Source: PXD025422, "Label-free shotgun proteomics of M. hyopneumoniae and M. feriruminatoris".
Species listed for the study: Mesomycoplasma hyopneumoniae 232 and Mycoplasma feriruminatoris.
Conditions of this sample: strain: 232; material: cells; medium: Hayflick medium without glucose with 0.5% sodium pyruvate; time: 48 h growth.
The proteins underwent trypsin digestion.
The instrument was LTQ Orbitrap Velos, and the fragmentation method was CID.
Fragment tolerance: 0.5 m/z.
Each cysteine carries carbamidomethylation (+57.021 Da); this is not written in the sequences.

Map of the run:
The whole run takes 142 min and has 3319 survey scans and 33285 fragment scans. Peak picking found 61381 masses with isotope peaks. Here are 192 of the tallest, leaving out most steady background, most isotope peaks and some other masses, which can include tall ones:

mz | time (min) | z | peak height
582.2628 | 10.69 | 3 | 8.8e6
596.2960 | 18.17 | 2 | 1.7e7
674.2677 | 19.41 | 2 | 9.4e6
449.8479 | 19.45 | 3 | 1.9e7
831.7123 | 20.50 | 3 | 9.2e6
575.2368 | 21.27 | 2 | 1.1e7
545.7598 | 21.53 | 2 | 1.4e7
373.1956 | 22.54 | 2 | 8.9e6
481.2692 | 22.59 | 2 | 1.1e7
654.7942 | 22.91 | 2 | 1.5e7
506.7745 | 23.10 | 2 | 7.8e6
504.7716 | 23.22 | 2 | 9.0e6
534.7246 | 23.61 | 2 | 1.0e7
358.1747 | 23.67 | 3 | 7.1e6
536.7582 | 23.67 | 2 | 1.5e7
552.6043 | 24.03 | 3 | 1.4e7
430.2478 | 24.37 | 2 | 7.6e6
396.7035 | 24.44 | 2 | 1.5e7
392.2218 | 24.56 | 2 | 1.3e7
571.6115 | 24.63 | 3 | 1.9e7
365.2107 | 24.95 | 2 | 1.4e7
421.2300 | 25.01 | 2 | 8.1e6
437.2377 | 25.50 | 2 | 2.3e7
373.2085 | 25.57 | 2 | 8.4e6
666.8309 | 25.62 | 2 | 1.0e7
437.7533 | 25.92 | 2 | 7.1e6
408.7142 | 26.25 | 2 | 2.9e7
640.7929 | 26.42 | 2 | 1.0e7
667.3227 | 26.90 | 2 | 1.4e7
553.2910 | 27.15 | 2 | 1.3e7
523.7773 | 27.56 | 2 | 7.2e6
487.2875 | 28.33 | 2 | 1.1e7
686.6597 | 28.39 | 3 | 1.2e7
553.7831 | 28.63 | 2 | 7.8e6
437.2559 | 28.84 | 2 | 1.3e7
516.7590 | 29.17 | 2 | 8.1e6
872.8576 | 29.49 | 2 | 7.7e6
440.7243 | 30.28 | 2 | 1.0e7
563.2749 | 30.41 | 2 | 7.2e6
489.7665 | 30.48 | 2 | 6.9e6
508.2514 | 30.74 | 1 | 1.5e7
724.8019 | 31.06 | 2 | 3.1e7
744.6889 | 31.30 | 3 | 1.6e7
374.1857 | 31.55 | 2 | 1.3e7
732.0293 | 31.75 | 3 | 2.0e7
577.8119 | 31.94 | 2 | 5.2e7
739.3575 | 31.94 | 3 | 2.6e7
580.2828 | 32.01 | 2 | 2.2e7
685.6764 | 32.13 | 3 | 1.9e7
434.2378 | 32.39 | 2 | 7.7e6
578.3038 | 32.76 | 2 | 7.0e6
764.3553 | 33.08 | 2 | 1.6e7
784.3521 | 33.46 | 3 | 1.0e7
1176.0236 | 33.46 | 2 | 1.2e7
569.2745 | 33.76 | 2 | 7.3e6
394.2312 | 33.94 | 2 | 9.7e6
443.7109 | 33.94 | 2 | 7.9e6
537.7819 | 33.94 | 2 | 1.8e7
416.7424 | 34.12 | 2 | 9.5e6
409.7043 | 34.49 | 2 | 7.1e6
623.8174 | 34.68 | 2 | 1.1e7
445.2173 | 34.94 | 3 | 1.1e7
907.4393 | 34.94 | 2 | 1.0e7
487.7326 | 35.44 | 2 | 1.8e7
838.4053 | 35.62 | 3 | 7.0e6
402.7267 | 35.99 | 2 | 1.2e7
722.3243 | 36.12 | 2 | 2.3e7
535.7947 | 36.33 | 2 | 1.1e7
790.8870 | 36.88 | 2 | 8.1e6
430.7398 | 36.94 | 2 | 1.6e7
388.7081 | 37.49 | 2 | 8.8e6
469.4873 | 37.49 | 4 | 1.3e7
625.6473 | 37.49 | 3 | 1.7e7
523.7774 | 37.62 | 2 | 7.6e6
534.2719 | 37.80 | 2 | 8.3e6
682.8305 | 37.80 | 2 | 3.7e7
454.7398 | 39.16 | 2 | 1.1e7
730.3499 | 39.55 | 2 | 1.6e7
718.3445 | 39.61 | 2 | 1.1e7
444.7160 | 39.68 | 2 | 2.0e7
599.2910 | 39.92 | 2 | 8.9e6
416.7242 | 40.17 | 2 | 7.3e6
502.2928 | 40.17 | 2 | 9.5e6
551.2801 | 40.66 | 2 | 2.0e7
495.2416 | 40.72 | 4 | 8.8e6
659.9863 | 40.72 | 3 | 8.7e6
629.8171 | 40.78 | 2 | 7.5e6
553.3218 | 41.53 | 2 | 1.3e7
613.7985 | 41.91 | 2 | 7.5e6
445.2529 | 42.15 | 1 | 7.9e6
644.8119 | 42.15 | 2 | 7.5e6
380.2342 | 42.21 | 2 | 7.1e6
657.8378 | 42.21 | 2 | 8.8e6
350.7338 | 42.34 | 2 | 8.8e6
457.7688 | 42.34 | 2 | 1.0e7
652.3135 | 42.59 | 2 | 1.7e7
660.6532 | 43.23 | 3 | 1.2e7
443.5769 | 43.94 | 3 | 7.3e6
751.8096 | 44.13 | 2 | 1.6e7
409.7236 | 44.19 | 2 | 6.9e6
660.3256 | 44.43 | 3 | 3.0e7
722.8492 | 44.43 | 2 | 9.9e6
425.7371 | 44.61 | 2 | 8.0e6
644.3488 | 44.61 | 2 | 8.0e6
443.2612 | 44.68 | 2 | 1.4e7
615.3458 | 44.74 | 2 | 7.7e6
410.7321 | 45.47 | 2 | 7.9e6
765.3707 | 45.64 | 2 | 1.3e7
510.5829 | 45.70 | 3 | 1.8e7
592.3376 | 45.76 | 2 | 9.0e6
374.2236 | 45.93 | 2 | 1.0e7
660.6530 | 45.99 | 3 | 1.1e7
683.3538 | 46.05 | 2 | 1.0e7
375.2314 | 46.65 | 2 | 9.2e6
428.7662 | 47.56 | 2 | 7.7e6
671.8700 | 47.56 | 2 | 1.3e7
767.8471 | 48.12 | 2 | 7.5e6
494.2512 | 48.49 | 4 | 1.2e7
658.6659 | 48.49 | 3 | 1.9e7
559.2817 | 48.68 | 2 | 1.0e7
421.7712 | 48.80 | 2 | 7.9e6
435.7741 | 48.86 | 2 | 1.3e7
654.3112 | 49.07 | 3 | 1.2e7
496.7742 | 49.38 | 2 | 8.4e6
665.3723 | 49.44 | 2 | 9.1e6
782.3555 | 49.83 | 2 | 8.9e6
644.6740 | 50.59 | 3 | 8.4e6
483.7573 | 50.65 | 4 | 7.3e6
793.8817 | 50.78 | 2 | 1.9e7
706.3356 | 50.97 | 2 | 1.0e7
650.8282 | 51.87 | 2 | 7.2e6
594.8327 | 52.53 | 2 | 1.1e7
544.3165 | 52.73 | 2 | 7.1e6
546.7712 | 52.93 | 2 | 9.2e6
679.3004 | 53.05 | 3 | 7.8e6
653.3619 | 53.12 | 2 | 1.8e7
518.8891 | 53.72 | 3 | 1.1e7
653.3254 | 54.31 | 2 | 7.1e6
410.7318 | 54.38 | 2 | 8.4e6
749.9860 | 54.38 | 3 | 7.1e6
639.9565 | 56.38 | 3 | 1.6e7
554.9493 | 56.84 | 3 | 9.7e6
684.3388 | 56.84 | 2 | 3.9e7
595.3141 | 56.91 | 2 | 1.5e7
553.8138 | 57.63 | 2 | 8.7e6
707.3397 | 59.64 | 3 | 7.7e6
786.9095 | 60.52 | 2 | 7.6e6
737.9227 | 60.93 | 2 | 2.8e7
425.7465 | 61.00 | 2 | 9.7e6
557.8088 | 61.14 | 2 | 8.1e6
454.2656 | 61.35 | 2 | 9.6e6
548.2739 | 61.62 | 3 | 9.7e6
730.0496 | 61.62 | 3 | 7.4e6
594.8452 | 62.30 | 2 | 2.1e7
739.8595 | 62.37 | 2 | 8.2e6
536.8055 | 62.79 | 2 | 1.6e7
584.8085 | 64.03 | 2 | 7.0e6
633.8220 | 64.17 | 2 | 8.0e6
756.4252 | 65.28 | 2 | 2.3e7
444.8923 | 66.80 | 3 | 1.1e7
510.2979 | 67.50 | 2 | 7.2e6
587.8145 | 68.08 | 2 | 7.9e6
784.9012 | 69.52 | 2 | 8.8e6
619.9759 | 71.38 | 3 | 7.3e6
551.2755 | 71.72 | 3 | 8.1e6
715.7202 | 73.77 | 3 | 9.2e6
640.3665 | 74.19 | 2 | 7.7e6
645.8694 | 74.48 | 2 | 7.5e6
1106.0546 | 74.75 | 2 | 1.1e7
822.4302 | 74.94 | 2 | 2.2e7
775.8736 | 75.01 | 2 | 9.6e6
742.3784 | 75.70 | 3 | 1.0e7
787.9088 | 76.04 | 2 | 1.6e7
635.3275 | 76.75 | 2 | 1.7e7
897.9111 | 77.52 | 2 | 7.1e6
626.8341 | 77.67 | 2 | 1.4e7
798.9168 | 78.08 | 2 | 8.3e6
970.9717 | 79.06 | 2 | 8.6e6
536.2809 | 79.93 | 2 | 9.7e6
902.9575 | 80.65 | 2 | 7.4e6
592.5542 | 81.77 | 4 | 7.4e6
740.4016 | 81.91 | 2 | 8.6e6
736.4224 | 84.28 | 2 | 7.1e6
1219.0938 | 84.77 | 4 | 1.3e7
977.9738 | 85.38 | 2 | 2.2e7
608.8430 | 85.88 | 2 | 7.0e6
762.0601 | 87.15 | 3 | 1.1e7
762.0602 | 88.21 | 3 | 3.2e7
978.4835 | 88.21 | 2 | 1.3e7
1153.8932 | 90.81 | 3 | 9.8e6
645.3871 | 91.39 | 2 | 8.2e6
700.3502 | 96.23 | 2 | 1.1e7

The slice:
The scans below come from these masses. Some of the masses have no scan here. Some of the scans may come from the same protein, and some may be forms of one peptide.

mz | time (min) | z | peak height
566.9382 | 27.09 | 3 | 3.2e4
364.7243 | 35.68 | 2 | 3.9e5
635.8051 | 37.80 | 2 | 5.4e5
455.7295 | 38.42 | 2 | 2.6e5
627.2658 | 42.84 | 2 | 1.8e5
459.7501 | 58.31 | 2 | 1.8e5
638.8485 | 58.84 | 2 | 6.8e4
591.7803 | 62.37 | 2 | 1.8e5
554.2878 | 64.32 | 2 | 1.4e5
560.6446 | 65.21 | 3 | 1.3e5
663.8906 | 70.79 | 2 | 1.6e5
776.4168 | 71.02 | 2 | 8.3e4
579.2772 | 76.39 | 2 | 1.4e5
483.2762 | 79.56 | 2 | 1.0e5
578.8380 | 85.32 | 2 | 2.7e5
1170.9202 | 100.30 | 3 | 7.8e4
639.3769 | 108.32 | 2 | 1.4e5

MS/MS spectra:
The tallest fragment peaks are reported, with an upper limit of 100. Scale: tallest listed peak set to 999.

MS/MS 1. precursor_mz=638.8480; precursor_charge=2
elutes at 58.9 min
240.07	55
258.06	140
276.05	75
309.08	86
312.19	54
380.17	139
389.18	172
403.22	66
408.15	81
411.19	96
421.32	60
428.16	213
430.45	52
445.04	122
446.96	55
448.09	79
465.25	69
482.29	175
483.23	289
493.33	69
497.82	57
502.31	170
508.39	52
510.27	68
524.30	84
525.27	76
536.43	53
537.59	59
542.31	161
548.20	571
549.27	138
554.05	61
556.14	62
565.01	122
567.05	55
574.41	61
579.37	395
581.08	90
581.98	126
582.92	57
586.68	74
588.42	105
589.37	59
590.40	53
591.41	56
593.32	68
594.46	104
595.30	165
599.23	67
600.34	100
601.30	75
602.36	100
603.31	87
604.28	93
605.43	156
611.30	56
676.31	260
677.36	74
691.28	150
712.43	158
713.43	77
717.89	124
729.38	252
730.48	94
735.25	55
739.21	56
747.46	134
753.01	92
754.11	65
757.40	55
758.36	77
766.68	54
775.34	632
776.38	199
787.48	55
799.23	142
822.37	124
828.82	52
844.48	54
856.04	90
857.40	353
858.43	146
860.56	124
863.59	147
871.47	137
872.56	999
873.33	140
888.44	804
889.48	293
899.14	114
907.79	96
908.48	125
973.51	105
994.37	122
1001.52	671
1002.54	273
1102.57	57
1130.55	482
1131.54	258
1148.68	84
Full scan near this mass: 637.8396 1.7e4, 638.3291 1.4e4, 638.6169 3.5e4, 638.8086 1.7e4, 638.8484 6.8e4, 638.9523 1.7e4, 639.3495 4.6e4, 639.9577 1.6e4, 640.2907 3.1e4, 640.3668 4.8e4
Peptide: REFDQVLLEK, firm
Protein: a variant or close relative of ABC transporter ATP binding protein (mhp023, Q602C7, Mesomycoplasma hyopneumoniae)
Fragment assignments: 276.05 -> y2, 389.18 -> y3, 502.31 -> y4, 729.38 -> y6, 844.48 -> y7, 548.20 -> b4, 676.31 -> b5, 775.34 -> b6, 888.44 -> b7, 1001.52 -> b8, 1130.55 -> b9, 712.43 -> y6-NH3, 757.40 -> b6-H2O, 758.36 -> b6-NH3, 871.47 -> b7-NH3, 258.06 -> a2 or y2-H2O, 973.51 -> y8-H2O or a8, 549.27 -> b4 M+1, 677.36 -> b5 M+1, 713.43 -> y6-NH3 M+1, 730.48 -> y6 M+1, 776.38 -> b6 M+1, 889.48 -> b7 M+1, 1002.54 -> b8 M+1, 1131.54 -> b9 M+1

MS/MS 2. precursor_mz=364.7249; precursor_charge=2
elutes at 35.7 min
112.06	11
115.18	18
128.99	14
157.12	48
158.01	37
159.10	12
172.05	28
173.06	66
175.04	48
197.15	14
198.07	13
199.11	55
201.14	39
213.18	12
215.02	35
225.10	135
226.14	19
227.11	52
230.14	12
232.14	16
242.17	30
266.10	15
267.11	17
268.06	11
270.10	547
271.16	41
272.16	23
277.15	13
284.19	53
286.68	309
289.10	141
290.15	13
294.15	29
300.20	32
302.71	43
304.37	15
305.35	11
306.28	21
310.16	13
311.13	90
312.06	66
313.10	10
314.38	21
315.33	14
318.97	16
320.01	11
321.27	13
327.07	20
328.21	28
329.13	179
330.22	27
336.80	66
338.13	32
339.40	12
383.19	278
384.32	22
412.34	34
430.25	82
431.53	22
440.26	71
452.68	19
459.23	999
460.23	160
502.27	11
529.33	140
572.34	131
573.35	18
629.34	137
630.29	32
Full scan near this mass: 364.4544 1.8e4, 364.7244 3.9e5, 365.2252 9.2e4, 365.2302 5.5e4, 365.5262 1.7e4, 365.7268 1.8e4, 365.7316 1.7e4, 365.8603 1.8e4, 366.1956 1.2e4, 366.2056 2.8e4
Peptide: VGIIGGGR, good
Protein: Inositol 2-dehydrogenase (mhp150, Q601Q1, Mesomycoplasma hyopneumoniae)
Fragment assignments: 175.04 -> y1, 289.10 -> y3, 459.23 -> y5, 572.34 -> y6, 286.68 -> y6++, 629.34 -> y7, 270.10 -> b3, 383.19 -> b4, 440.26 -> b5, 329.13 -> y4-NH3, 242.17 -> a3, 384.32 -> b4 M+1, 460.23 -> y5 M+1, 573.35 -> y6 M+1, 630.29 -> y7 M+1

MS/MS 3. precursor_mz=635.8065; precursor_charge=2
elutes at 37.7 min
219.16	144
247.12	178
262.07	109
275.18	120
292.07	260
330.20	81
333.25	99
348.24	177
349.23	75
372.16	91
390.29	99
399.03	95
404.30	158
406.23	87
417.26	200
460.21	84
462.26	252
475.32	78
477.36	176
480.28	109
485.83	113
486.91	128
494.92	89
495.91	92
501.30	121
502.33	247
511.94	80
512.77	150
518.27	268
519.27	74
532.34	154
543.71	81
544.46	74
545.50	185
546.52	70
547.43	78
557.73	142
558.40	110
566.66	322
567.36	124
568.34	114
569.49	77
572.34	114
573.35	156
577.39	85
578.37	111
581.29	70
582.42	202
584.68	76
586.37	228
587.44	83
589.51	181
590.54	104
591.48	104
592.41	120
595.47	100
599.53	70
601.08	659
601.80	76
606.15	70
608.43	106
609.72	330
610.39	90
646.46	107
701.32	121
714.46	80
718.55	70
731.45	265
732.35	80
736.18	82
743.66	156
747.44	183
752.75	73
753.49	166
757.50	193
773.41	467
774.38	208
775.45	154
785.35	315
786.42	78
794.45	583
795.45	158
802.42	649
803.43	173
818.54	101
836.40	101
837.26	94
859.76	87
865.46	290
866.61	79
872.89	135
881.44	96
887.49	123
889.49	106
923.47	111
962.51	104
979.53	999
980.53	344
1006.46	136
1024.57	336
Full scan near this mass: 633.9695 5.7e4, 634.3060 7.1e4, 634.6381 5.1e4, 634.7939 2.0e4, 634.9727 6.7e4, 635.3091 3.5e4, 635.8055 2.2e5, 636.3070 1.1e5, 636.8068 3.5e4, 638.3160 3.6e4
Peptide: YQNAYIQENK, firm
Protein: Inositol 2-dehydrogenase (mhp150, Q601Q1, Mesomycoplasma hyopneumoniae)
Fragment assignments: 390.29 -> y3, 518.27 -> y4, 794.45 -> y6, 865.46 -> y7, 979.53 -> y8, 292.07 -> b2, 406.23 -> b3, 477.36 -> b4, 881.44 -> b7, 372.16 -> y3-H2O, 962.51 -> y8-NH3, 275.18 -> b2-NH3, 460.21 -> b4-NH3, 519.27 -> y4 M+1, 795.45 -> y6 M+1, 866.61 -> y7 M+1, 980.53 -> y8 M+1

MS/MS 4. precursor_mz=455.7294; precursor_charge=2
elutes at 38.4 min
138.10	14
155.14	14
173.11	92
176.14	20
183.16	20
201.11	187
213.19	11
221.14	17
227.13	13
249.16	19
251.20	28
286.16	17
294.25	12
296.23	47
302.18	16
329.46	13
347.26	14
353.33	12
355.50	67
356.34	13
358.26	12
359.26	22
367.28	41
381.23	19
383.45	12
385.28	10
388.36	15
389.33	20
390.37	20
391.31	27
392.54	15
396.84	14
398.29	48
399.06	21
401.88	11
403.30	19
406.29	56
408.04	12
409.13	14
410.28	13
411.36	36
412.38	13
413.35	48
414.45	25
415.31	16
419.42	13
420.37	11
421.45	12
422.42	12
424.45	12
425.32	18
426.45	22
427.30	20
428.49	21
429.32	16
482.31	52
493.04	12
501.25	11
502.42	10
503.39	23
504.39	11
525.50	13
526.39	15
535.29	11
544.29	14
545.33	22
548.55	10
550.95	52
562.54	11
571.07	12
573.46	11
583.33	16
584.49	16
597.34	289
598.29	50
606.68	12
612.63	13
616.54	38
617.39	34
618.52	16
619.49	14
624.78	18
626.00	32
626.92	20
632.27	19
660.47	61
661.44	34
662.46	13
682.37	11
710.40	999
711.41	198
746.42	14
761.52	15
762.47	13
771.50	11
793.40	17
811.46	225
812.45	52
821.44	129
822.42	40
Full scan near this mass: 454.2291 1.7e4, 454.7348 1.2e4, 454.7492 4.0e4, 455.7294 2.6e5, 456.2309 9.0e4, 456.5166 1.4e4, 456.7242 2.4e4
Peptide: VTIDDGYK, good
Protein: Inositol 2-dehydrogenase (mhp150, Q601Q1, Mesomycoplasma hyopneumoniae)
Fragment assignments: 367.28 -> y3, 482.31 -> y4, 597.34 -> y5, 710.40 -> y6, 811.46 -> y7, 406.29 -> y7++, 201.11 -> b2, 183.16 -> b2-H2O, 296.23 -> b3-H2O, 411.36 -> b4-H2O, 173.11 -> a2, 412.38 -> b4-H2O M+1, 598.29 -> y5 M+1, 711.41 -> y6 M+1, 812.45 -> y7 M+1

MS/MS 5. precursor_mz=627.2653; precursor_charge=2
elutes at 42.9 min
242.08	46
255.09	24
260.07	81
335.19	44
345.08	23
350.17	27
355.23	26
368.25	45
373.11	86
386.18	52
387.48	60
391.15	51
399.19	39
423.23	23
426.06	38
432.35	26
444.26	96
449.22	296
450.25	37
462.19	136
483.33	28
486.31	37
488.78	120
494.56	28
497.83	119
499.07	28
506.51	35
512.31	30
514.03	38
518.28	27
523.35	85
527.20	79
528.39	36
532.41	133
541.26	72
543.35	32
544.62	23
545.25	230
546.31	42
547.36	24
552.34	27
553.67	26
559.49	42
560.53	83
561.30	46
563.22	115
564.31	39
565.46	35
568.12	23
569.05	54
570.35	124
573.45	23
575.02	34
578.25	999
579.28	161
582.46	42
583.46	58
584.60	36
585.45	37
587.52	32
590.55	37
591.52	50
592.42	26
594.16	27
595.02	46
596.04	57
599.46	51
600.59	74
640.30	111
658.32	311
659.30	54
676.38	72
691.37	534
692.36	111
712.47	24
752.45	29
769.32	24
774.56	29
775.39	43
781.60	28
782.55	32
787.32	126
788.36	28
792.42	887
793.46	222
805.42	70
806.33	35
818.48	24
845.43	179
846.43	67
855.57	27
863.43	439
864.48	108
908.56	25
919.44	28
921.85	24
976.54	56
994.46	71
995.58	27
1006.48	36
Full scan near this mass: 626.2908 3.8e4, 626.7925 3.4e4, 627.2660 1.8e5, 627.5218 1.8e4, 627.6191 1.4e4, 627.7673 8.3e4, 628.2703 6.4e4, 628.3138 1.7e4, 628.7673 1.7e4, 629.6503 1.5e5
Peptide: DGSMATIENCR, firm
Protein: Inositol 2-dehydrogenase (mhp150, Q601Q1, Mesomycoplasma hyopneumoniae)
Fragment assignments: 335.19 -> y2, 449.22 -> y3, 578.25 -> y4, 691.37 -> y5, 792.42 -> y6, 863.43 -> y7, 994.46 -> y8, 497.83 -> y8++, 260.07 -> b3, 391.15 -> b4, 462.19 -> b5, 563.22 -> b6, 676.38 -> b7, 805.42 -> b8, 919.44 -> b9, 775.39 -> y6-NH3, 845.43 -> y7-H2O, 488.78 -> y8-H2O++, 532.41 -> y9-H2O++, 242.08 -> b3-H2O, 373.11 -> b4-H2O, 444.26 -> b5-H2O, 545.25 -> b6-H2O, 658.32 -> b7-H2O, 787.32 -> b8-H2O, 450.25 -> y3 M+1, 546.31 -> b6-H2O M+1, 564.31 -> b6 M+1, 579.28 -> y4 M+1, 659.30 -> b7-H2O M+1, 692.36 -> y5 M+1, 788.36 -> b8-H2O M+1, 793.46 -> y6 M+1, 806.33 -> b8 M+1, 864.48 -> y7 M+1, 995.58 -> y8 M+1

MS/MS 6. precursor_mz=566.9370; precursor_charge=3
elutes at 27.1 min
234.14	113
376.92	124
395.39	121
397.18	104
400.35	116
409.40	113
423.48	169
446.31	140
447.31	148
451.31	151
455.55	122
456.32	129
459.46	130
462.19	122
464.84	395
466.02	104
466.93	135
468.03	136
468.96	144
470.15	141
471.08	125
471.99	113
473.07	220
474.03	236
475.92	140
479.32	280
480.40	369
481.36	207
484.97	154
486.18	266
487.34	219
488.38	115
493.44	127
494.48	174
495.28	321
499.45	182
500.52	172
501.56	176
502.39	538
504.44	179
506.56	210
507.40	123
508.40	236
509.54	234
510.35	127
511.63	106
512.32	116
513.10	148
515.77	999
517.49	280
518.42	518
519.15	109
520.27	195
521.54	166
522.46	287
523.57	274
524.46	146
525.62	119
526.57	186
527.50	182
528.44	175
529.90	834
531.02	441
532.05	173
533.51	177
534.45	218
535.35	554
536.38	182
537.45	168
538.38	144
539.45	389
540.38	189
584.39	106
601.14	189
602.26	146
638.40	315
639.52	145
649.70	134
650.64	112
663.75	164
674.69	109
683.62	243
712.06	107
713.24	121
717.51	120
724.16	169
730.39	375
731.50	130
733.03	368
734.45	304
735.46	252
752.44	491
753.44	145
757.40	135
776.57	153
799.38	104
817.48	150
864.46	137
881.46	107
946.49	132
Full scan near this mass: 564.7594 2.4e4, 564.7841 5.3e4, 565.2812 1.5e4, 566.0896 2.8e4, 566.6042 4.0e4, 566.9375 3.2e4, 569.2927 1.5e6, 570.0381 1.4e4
Peptide: KTQENESENSAFVSK selected as M+1, firm
Protein: ABC transporter ATP binding protein (mhp023, Q602C7, Mesomycoplasma hyopneumoniae)
Fragment assignments: 234.14 -> y2, 480.40 -> y4, 638.40 -> y6, 752.44 -> y7, 376.92 -> y7++, 881.46 -> y8, 484.97 -> y9++, 730.39 -> b6, 817.48 -> b7, 409.40 -> b7++, 946.49 -> b8, 474.03 -> b8++, 683.62 -> b12++, 733.03 -> b13++, 464.84 -> b8-H2O++, 776.57 -> b14++ or y14-H2O++, 639.52 -> y6 M+1, 731.50 -> b6 M+1, 753.44 -> y7 M+1

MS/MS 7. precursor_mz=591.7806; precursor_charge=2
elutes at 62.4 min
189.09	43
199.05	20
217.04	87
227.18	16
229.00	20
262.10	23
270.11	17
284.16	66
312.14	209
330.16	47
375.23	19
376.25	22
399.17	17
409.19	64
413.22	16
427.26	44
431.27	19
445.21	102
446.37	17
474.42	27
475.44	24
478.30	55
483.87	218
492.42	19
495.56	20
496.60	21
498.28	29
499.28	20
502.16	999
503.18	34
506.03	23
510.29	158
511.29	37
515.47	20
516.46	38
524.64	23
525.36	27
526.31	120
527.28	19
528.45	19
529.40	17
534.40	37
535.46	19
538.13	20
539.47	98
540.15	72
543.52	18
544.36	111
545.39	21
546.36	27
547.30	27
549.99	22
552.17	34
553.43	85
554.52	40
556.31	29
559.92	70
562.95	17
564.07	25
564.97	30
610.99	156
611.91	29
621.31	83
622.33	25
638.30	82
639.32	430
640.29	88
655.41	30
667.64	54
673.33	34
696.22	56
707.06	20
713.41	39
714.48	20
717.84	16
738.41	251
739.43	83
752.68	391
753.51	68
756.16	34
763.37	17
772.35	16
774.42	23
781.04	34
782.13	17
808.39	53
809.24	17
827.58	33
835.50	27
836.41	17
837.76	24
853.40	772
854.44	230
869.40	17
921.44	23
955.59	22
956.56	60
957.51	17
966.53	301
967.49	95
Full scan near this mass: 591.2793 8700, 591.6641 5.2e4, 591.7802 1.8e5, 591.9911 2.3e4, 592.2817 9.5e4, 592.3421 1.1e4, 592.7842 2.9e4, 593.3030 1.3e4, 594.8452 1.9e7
Peptide: DTIDVETFDK, firm
Protein: ABC transporter ATP binding protein (mhp023, Q602C7, Mesomycoplasma hyopneumoniae)
Fragment assignments: 262.10 -> y2, 409.19 -> y3, 510.29 -> y4, 639.32 -> y5, 738.41 -> y6, 853.40 -> y7, 966.53 -> y8, 483.87 -> y8++, 217.04 -> b2, 330.16 -> b3, 445.21 -> b4, 544.36 -> b5, 673.33 -> b6, 774.42 -> b7, 921.44 -> b8, 621.31 -> y5-H2O, 835.50 -> y7-H2O, 199.05 -> b2-H2O, 312.14 -> b3-H2O, 526.31 -> b5-H2O, 655.41 -> b6-H2O, 189.09 -> a2, 446.37 -> b4 M+1, 511.29 -> y4 M+1, 527.28 -> b5-H2O M+1, 545.39 -> b5 M+1, 640.29 -> y5 M+1, 739.43 -> y6 M+1, 854.44 -> y7 M+1, 967.49 -> y8 M+1

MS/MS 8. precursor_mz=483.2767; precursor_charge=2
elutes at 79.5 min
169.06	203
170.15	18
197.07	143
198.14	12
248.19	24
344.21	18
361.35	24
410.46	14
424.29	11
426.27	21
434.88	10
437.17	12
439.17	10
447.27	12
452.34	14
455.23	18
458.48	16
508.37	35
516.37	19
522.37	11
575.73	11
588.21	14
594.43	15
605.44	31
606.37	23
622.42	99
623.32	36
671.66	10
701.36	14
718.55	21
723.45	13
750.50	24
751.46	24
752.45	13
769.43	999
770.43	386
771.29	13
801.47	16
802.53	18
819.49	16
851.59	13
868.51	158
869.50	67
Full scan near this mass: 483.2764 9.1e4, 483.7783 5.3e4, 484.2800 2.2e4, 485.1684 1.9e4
Peptide: PVFNFLTK, firm
Protein: ABC transporter ATP binding protein (mhp023, Q602C7, Mesomycoplasma hyopneumoniae)
Fragment assignments: 248.19 -> y2, 361.35 -> y3, 508.37 -> y4, 622.42 -> y5, 769.43 -> y6, 868.51 -> y7, 197.07 -> b2, 718.55 -> b6, 169.06 -> a2, 623.32 -> y5 M+1, 770.43 -> y6 M+1, 869.50 -> y7 M+1

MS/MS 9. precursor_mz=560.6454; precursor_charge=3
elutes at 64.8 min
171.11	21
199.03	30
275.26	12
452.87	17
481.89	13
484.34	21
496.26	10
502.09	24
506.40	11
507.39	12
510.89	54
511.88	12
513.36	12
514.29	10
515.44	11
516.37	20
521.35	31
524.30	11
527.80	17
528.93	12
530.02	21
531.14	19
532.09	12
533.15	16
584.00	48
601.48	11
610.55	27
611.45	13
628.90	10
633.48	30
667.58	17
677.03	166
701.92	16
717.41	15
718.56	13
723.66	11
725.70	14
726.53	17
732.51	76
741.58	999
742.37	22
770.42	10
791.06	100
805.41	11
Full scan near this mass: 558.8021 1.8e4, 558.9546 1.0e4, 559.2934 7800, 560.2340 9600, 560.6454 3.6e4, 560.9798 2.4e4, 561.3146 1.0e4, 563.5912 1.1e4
Peptide: VVESVYATGSALIDKK, good
Protein: Inositol 2-dehydrogenase (mhp150, Q601Q1, Mesomycoplasma hyopneumoniae)
Fragment assignments: 584.00 -> y11++, 633.48 -> y12++, 677.03 -> y13++, 741.58 -> y14++, 791.06 -> y15++, 199.03 -> b2, 732.51 -> y14-H2O++, 171.11 -> a2

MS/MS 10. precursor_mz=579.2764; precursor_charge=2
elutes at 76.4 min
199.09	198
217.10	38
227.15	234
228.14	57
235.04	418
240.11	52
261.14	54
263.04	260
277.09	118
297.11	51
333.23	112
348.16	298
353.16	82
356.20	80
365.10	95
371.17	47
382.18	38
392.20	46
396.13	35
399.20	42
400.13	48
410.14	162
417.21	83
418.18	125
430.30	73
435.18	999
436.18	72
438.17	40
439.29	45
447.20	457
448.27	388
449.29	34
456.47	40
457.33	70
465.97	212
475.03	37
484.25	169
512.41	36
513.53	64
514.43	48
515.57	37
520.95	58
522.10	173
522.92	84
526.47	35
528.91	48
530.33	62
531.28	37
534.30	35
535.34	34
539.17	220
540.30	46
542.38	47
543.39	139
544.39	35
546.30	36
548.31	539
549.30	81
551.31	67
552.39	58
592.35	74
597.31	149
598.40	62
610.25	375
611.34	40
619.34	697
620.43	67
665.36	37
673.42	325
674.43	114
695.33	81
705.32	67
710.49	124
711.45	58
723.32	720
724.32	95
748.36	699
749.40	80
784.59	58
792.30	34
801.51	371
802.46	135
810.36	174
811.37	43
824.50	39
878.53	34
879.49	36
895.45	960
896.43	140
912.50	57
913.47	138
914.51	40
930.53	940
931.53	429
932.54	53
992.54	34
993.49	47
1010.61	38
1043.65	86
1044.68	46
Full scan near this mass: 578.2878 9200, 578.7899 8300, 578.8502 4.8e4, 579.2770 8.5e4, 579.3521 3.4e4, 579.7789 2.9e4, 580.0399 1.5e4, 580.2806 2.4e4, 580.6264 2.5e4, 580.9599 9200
Peptide: DFFEAISSNK, firm
Protein: Inositol 2-dehydrogenase (mhp150, Q601Q1, Mesomycoplasma hyopneumoniae)
Fragment assignments: 261.14 -> y2, 348.16 -> y3, 435.18 -> y4, 548.31 -> y5, 619.34 -> y6, 748.36 -> y7, 895.45 -> y8, 263.04 -> b2, 410.14 -> b3, 539.17 -> b4, 610.25 -> b5, 723.32 -> b6, 810.36 -> b7, 417.21 -> y4-H2O, 418.18 -> y4-NH3, 530.33 -> y5-H2O, 392.20 -> b3-H2O, 705.32 -> b6-H2O, 792.30 -> b7-H2O, 993.49 -> b9-H2O, 235.04 -> a2, 382.18 -> a3, 695.33 -> a6, 436.18 -> y4 M+1, 540.30 -> b4 M+1, 549.30 -> y5 M+1, 611.34 -> b5 M+1, 620.43 -> y6 M+1, 724.32 -> b6 M+1, 749.40 -> y7 M+1, 811.37 -> b7 M+1, 896.43 -> y8 M+1

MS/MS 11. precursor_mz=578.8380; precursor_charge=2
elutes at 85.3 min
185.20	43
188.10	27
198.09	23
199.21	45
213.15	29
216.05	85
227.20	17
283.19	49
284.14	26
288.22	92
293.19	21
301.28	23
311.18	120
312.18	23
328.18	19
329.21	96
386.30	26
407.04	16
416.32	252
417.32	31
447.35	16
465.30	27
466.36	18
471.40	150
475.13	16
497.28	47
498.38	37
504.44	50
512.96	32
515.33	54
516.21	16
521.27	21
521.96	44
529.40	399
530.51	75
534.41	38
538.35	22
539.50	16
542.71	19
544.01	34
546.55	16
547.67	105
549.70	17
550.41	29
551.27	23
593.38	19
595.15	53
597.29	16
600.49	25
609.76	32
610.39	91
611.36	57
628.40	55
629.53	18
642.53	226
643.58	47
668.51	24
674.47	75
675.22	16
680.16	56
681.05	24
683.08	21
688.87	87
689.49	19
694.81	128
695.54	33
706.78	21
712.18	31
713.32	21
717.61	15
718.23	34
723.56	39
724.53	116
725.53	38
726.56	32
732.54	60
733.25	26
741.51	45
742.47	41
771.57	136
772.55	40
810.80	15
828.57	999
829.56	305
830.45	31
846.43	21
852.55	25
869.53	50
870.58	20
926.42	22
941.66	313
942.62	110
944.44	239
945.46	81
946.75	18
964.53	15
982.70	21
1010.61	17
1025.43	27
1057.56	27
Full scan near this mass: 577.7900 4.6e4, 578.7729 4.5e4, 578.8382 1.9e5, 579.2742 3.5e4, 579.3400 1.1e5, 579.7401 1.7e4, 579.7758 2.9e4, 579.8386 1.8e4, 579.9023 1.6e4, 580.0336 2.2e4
Peptide: NTIGEILQLR, firm
Protein: Inositol 2-dehydrogenase (mhp150, Q601Q1, Mesomycoplasma hyopneumoniae)
Fragment assignments: 288.22 -> y2, 416.32 -> y3, 529.40 -> y4, 642.53 -> y5, 771.57 -> y6, 828.57 -> y7, 941.66 -> y8, 471.40 -> y8++, 216.05 -> b2, 329.21 -> b3, 386.30 -> b4, 515.33 -> b5, 628.40 -> b6, 741.51 -> b7, 869.53 -> b8, 982.70 -> b9, 198.09 -> b2-H2O, 199.21 -> b2-NH3, 311.18 -> b3-H2O, 497.28 -> b5-H2O, 610.39 -> b6-H2O, 724.53 -> b7-NH3, 852.55 -> b8-NH3, 188.10 -> a2, 301.28 -> a3, 417.32 -> y3 M+1, 516.21 -> b5 M+1, 530.51 -> y4 M+1, 629.53 -> b6 M+1, 643.58 -> y5 M+1, 725.53 -> b7-NH3 M+1, 772.55 -> y6 M+1, 829.56 -> y7 M+1, 870.58 -> b8 M+1, 942.62 -> y8 M+1

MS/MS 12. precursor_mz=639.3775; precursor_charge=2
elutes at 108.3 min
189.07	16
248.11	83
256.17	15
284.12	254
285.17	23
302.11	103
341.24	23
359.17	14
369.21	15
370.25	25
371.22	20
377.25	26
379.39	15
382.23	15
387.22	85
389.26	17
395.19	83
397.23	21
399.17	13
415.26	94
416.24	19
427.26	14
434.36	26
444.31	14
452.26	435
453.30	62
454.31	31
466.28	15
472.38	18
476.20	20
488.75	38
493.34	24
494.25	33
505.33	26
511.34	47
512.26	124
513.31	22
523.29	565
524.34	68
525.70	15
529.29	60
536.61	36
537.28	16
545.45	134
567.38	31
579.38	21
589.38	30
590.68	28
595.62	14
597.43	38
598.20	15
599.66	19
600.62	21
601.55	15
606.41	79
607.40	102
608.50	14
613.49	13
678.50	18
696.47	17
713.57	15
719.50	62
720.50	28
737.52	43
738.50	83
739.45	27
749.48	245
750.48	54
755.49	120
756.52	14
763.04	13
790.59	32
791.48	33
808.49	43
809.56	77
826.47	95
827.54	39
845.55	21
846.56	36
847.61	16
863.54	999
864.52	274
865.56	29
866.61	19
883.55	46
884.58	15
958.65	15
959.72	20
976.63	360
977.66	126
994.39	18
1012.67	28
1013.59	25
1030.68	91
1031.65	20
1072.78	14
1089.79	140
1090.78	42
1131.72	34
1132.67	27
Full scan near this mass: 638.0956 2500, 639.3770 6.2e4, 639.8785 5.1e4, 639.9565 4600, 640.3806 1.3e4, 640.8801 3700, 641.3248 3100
Peptide: STLINLIAGFTK, firm
Protein: ABC transporter ATP binding protein (mhp023, Q602C7, Mesomycoplasma hyopneumoniae)
Fragment assignments: 248.11 -> y2, 395.19 -> y3, 452.26 -> y4, 523.29 -> y5, 749.48 -> y7, 863.54 -> y8, 976.63 -> y9, 488.75 -> y9++, 1089.79 -> y10, 545.45 -> y10++, 302.11 -> b3, 415.26 -> b4, 529.29 -> b5, 755.49 -> b7, 826.47 -> b8, 883.55 -> b9, 1030.68 -> b10, 1131.72 -> b11, 377.25 -> y3-H2O, 505.33 -> y5-H2O, 845.55 -> y8-H2O, 846.56 -> y8-NH3, 284.12 -> b3-H2O, 397.23 -> b4-H2O, 511.34 -> b5-H2O, 512.26 -> b5-NH3, 737.52 -> b7-H2O, 738.50 -> b7-NH3, 808.49 -> b8-H2O, 809.56 -> b8-NH3, 1012.67 -> b10-H2O, 387.22 -> a4, 416.24 -> b4 M+1, 453.30 -> y4 M+1, 513.31 -> b5-NH3 M+1, 524.34 -> y5 M+1, 739.45 -> b7-NH3 M+1, 750.48 -> y7 M+1, 756.52 -> b7 M+1, 827.54 -> b8 M+1, 847.61 -> y8-NH3 M+1, 864.52 -> y8 M+1, 884.58 -> b9 M+1, 977.66 -> y9 M+1, 1031.65 -> b10 M+1, 1090.78 -> y10 M+1, 1132.67 -> b11 M+1

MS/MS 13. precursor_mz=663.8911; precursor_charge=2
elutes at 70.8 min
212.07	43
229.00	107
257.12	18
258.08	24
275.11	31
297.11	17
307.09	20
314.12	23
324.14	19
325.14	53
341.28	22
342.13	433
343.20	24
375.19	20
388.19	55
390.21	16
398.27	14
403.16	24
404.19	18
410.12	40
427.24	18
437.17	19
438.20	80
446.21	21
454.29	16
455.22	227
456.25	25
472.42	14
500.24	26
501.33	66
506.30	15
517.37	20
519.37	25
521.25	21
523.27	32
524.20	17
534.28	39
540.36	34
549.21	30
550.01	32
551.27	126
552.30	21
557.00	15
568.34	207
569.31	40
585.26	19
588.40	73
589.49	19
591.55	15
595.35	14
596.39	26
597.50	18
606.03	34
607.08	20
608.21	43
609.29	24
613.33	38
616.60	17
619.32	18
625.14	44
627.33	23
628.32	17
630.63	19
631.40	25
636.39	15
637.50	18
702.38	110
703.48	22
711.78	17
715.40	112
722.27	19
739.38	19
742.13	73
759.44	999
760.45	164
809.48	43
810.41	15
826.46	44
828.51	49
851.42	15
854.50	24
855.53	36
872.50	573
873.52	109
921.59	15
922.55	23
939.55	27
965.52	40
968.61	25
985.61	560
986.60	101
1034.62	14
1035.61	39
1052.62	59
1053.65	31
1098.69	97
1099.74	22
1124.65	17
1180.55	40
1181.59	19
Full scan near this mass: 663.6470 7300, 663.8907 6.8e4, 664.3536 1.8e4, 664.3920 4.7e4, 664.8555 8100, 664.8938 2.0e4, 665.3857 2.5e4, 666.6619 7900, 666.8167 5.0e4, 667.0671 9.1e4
Peptide: NNILIGNSLIQK, firm
Protein: ABC transporter ATP binding protein (mhp023, Q602C7, Mesomycoplasma hyopneumoniae)
Fragment assignments: 275.11 -> y2, 388.19 -> y3, 501.33 -> y4, 588.40 -> y5, 702.38 -> y6, 759.44 -> y7, 872.50 -> y8, 985.61 -> y9, 1098.69 -> y10, 229.00 -> b2, 342.13 -> b3, 455.22 -> b4, 568.34 -> b5, 826.46 -> b8, 939.55 -> b9, 1052.62 -> b10, 258.08 -> y2-NH3, 854.50 -> y8-H2O, 855.53 -> y8-NH3, 968.61 -> y9-NH3, 212.07 -> b2-NH3, 325.14 -> b3-NH3, 438.20 -> b4-NH3, 551.27 -> b5-NH3, 809.48 -> b8-NH3, 922.55 -> b9-NH3, 1035.61 -> b10-NH3, 314.12 -> a3, 540.36 -> a5, 456.25 -> b4 M+1, 552.30 -> b5-NH3 M+1, 569.31 -> b5 M+1, 589.49 -> y5 M+1, 703.48 -> y6 M+1, 760.45 -> y7 M+1, 810.41 -> b8-NH3 M+1, 873.52 -> y8 M+1, 986.60 -> y9 M+1, 1053.65 -> b10 M+1, 1099.74 -> y10 M+1

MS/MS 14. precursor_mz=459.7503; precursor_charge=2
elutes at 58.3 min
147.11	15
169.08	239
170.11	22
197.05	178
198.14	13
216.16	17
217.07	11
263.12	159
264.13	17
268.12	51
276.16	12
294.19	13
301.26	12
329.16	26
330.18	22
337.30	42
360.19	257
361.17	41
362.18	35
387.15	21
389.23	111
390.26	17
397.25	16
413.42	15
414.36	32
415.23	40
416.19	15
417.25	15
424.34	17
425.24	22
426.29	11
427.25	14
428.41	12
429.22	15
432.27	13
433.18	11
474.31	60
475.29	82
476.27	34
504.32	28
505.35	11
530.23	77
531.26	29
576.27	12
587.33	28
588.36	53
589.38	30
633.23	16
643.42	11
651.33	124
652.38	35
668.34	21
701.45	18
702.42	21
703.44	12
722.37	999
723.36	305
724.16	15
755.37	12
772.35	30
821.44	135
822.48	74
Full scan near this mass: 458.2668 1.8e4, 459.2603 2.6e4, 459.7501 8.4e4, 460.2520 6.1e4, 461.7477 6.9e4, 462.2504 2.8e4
Peptide: PVAFDLEK, firm
Protein: Inositol 2-dehydrogenase (mhp150, Q601Q1, Mesomycoplasma hyopneumoniae)
Fragment assignments: 389.23 -> y3, 504.32 -> y4, 651.33 -> y5, 722.37 -> y6, 821.44 -> y7, 197.05 -> b2, 268.12 -> b3, 415.23 -> b4, 530.23 -> b5, 772.35 -> b7, 169.08 -> a2, 390.26 -> y3 M+1, 416.19 -> b4 M+1, 505.35 -> y4 M+1, 531.26 -> b5 M+1, 652.38 -> y5 M+1, 723.36 -> y6 M+1, 822.48 -> y7 M+1

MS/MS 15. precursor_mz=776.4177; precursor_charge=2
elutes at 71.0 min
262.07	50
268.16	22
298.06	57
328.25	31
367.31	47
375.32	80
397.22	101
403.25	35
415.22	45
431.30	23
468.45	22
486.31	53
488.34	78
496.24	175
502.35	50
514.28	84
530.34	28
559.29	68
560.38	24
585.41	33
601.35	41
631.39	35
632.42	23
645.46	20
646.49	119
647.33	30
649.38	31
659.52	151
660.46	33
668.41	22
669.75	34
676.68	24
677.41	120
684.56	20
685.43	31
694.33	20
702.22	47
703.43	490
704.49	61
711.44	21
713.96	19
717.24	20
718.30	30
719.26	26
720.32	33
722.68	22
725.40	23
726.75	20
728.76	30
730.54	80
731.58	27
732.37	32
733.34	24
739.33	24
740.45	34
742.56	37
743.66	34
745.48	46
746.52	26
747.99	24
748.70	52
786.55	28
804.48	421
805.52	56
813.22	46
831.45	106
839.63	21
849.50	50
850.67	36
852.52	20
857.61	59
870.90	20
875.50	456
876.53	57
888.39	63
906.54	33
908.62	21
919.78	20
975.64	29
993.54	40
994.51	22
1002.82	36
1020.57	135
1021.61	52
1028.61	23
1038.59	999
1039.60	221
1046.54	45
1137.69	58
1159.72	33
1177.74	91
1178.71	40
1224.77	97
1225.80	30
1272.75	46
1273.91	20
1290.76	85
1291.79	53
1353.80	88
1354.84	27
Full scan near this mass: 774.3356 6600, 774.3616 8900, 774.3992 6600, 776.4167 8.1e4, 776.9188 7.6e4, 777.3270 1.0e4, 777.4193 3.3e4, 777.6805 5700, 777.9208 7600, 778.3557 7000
Peptide: VVESVYATGSALIDK, firm
Protein: Inositol 2-dehydrogenase (mhp150, Q601Q1, Mesomycoplasma hyopneumoniae)
Fragment assignments: 375.32 -> y3, 488.34 -> y4, 646.49 -> y6, 703.43 -> y7, 804.48 -> y8, 875.50 -> y9, 1038.59 -> y10, 1137.69 -> y11, 1224.77 -> y12, 1353.80 -> y13, 328.25 -> b3, 415.22 -> b4, 514.28 -> b5, 677.41 -> b6, 849.50 -> b8, 906.54 -> b9, 993.54 -> b10, 1177.74 -> b12, 1290.76 -> b13, 685.43 -> y7-H2O, 786.55 -> y8-H2O, 857.61 -> y9-H2O, 1020.57 -> y10-H2O, 397.22 -> b4-H2O, 496.24 -> b5-H2O, 659.52 -> b6-H2O, 730.54 -> b7-H2O, 831.45 -> b8-H2O, 1046.54 -> b11-H2O, 1159.72 -> b12-H2O, 1272.75 -> b13-H2O, 486.31 -> a5, 649.38 -> a6, 647.33 -> y6 M+1, 660.46 -> b6-H2O M+1, 704.49 -> y7 M+1, 731.58 -> b7-H2O M+1, 805.52 -> y8 M+1, 876.53 -> y9 M+1, 994.51 -> b10 M+1, 1039.60 -> y10 M+1, 1178.71 -> b12 M+1, 1225.80 -> y12 M+1, 1273.91 -> b13-H2O M+1, 1291.79 -> b13 M+1, 1354.84 -> y13 M+1

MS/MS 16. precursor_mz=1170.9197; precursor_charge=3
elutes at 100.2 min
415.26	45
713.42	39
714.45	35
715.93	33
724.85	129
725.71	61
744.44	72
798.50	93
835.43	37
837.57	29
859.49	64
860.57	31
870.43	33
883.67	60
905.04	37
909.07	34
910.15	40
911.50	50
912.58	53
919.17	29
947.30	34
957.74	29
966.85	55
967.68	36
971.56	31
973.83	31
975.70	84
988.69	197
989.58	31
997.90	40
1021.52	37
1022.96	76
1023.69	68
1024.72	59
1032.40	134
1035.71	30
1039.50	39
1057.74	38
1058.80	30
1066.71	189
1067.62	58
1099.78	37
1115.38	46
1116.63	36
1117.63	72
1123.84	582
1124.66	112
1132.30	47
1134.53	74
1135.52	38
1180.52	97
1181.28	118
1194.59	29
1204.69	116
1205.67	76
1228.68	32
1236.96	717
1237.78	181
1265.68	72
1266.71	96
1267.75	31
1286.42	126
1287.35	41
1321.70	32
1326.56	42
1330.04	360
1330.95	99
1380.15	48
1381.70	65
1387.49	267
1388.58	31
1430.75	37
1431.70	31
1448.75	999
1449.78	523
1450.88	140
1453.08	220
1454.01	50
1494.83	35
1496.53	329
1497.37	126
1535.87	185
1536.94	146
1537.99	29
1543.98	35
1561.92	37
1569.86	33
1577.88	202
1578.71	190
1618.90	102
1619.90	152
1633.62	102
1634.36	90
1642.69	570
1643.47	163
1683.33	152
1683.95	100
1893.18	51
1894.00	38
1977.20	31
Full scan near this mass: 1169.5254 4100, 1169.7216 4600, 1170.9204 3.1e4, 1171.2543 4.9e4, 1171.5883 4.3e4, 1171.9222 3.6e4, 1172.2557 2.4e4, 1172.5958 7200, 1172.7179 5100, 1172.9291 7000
Peptide: VQEYSMDSVIINRPFIGIPFSEEDQQEIVK, firm
Protein: ABC transporter ATP binding protein (mhp023, Q602C7, Mesomycoplasma hyopneumoniae)
Fragment assignments: 744.44 -> y6, 859.49 -> y7, 1117.63 -> y9, 1204.69 -> y10, 1448.75 -> y12, 724.85 -> y12++, 1561.92 -> y13, 1618.90 -> y14, 1066.71 -> y18++, 1123.84 -> y19++, 1180.52 -> y20++, 1236.96 -> y21++, 1286.42 -> y22++, 1330.04 -> y23++, 1387.49 -> y24++, 1453.08 -> y25++, 1496.53 -> y26++, 1577.88 -> y27++, 1642.69 -> y28++, 1039.50 -> b9, 1265.68 -> b11, 1535.87 -> b13, 1893.18 -> b16, 947.30 -> b16++, 975.70 -> b17++, 1032.40 -> b18++, 971.56 -> y8-NH3, 1430.75 -> y12-H2O, 835.43 -> b7-H2O, 1021.52 -> b9-H2O, 1134.53 -> b10-H2O, 988.69 -> y8 or y17++, 1633.62 -> b28++ or y28-H2O++, 860.57 -> y7 M+1, 1205.67 -> y10 M+1, 1449.78 -> y12 M+1, 1536.94 -> b13 M+1, 1894.00 -> b16 M+1

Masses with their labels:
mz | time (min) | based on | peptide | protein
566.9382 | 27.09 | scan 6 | KTQENESENSAFVSK selected as M+1 | mhp023
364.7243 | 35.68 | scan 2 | VGIIGGGR | mhp150
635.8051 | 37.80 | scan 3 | YQNAYIQENK | mhp150
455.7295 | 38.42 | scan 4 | VTIDDGYK | mhp150
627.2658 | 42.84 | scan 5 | DGSMATIENCR | mhp150
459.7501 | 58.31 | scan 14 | PVAFDLEK | mhp150
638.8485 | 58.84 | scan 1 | REFDQVLLEK | a variant or close relative of mhp023
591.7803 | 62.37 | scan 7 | DTIDVETFDK | mhp023
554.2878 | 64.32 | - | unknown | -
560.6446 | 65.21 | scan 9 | VVESVYATGSALIDKK | mhp150
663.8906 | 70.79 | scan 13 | NNILIGNSLIQK | mhp023
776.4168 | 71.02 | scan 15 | VVESVYATGSALIDK | mhp150
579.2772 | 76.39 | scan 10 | DFFEAISSNK | mhp150
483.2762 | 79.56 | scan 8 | PVFNFLTK | mhp023
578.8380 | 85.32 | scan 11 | NTIGEILQLR | mhp150
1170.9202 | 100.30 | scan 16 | VQEYSMDSVIINRPFIGIPFSEEDQQEIVK | mhp023
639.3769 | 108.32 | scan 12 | STLINLIAGFTK | mhp023

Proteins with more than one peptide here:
- Scans 1, 6, 7, 8, 12, 13 and 16: 7 peptides of ABC transporter ATP binding protein (mhp023, Q602C7, Mesomycoplasma hyopneumoniae) or of its close relatives.
- Scans 2, 3, 4, 5, 9, 10, 11, 14 and 15: 9 peptides of Inositol 2-dehydrogenase (mhp150, Q601Q1, Mesomycoplasma hyopneumoniae). These scans cover residues 5-12, 98-105, 142-151, 191-206, 224-234, 284-303 and 307-314 of its 339 residues.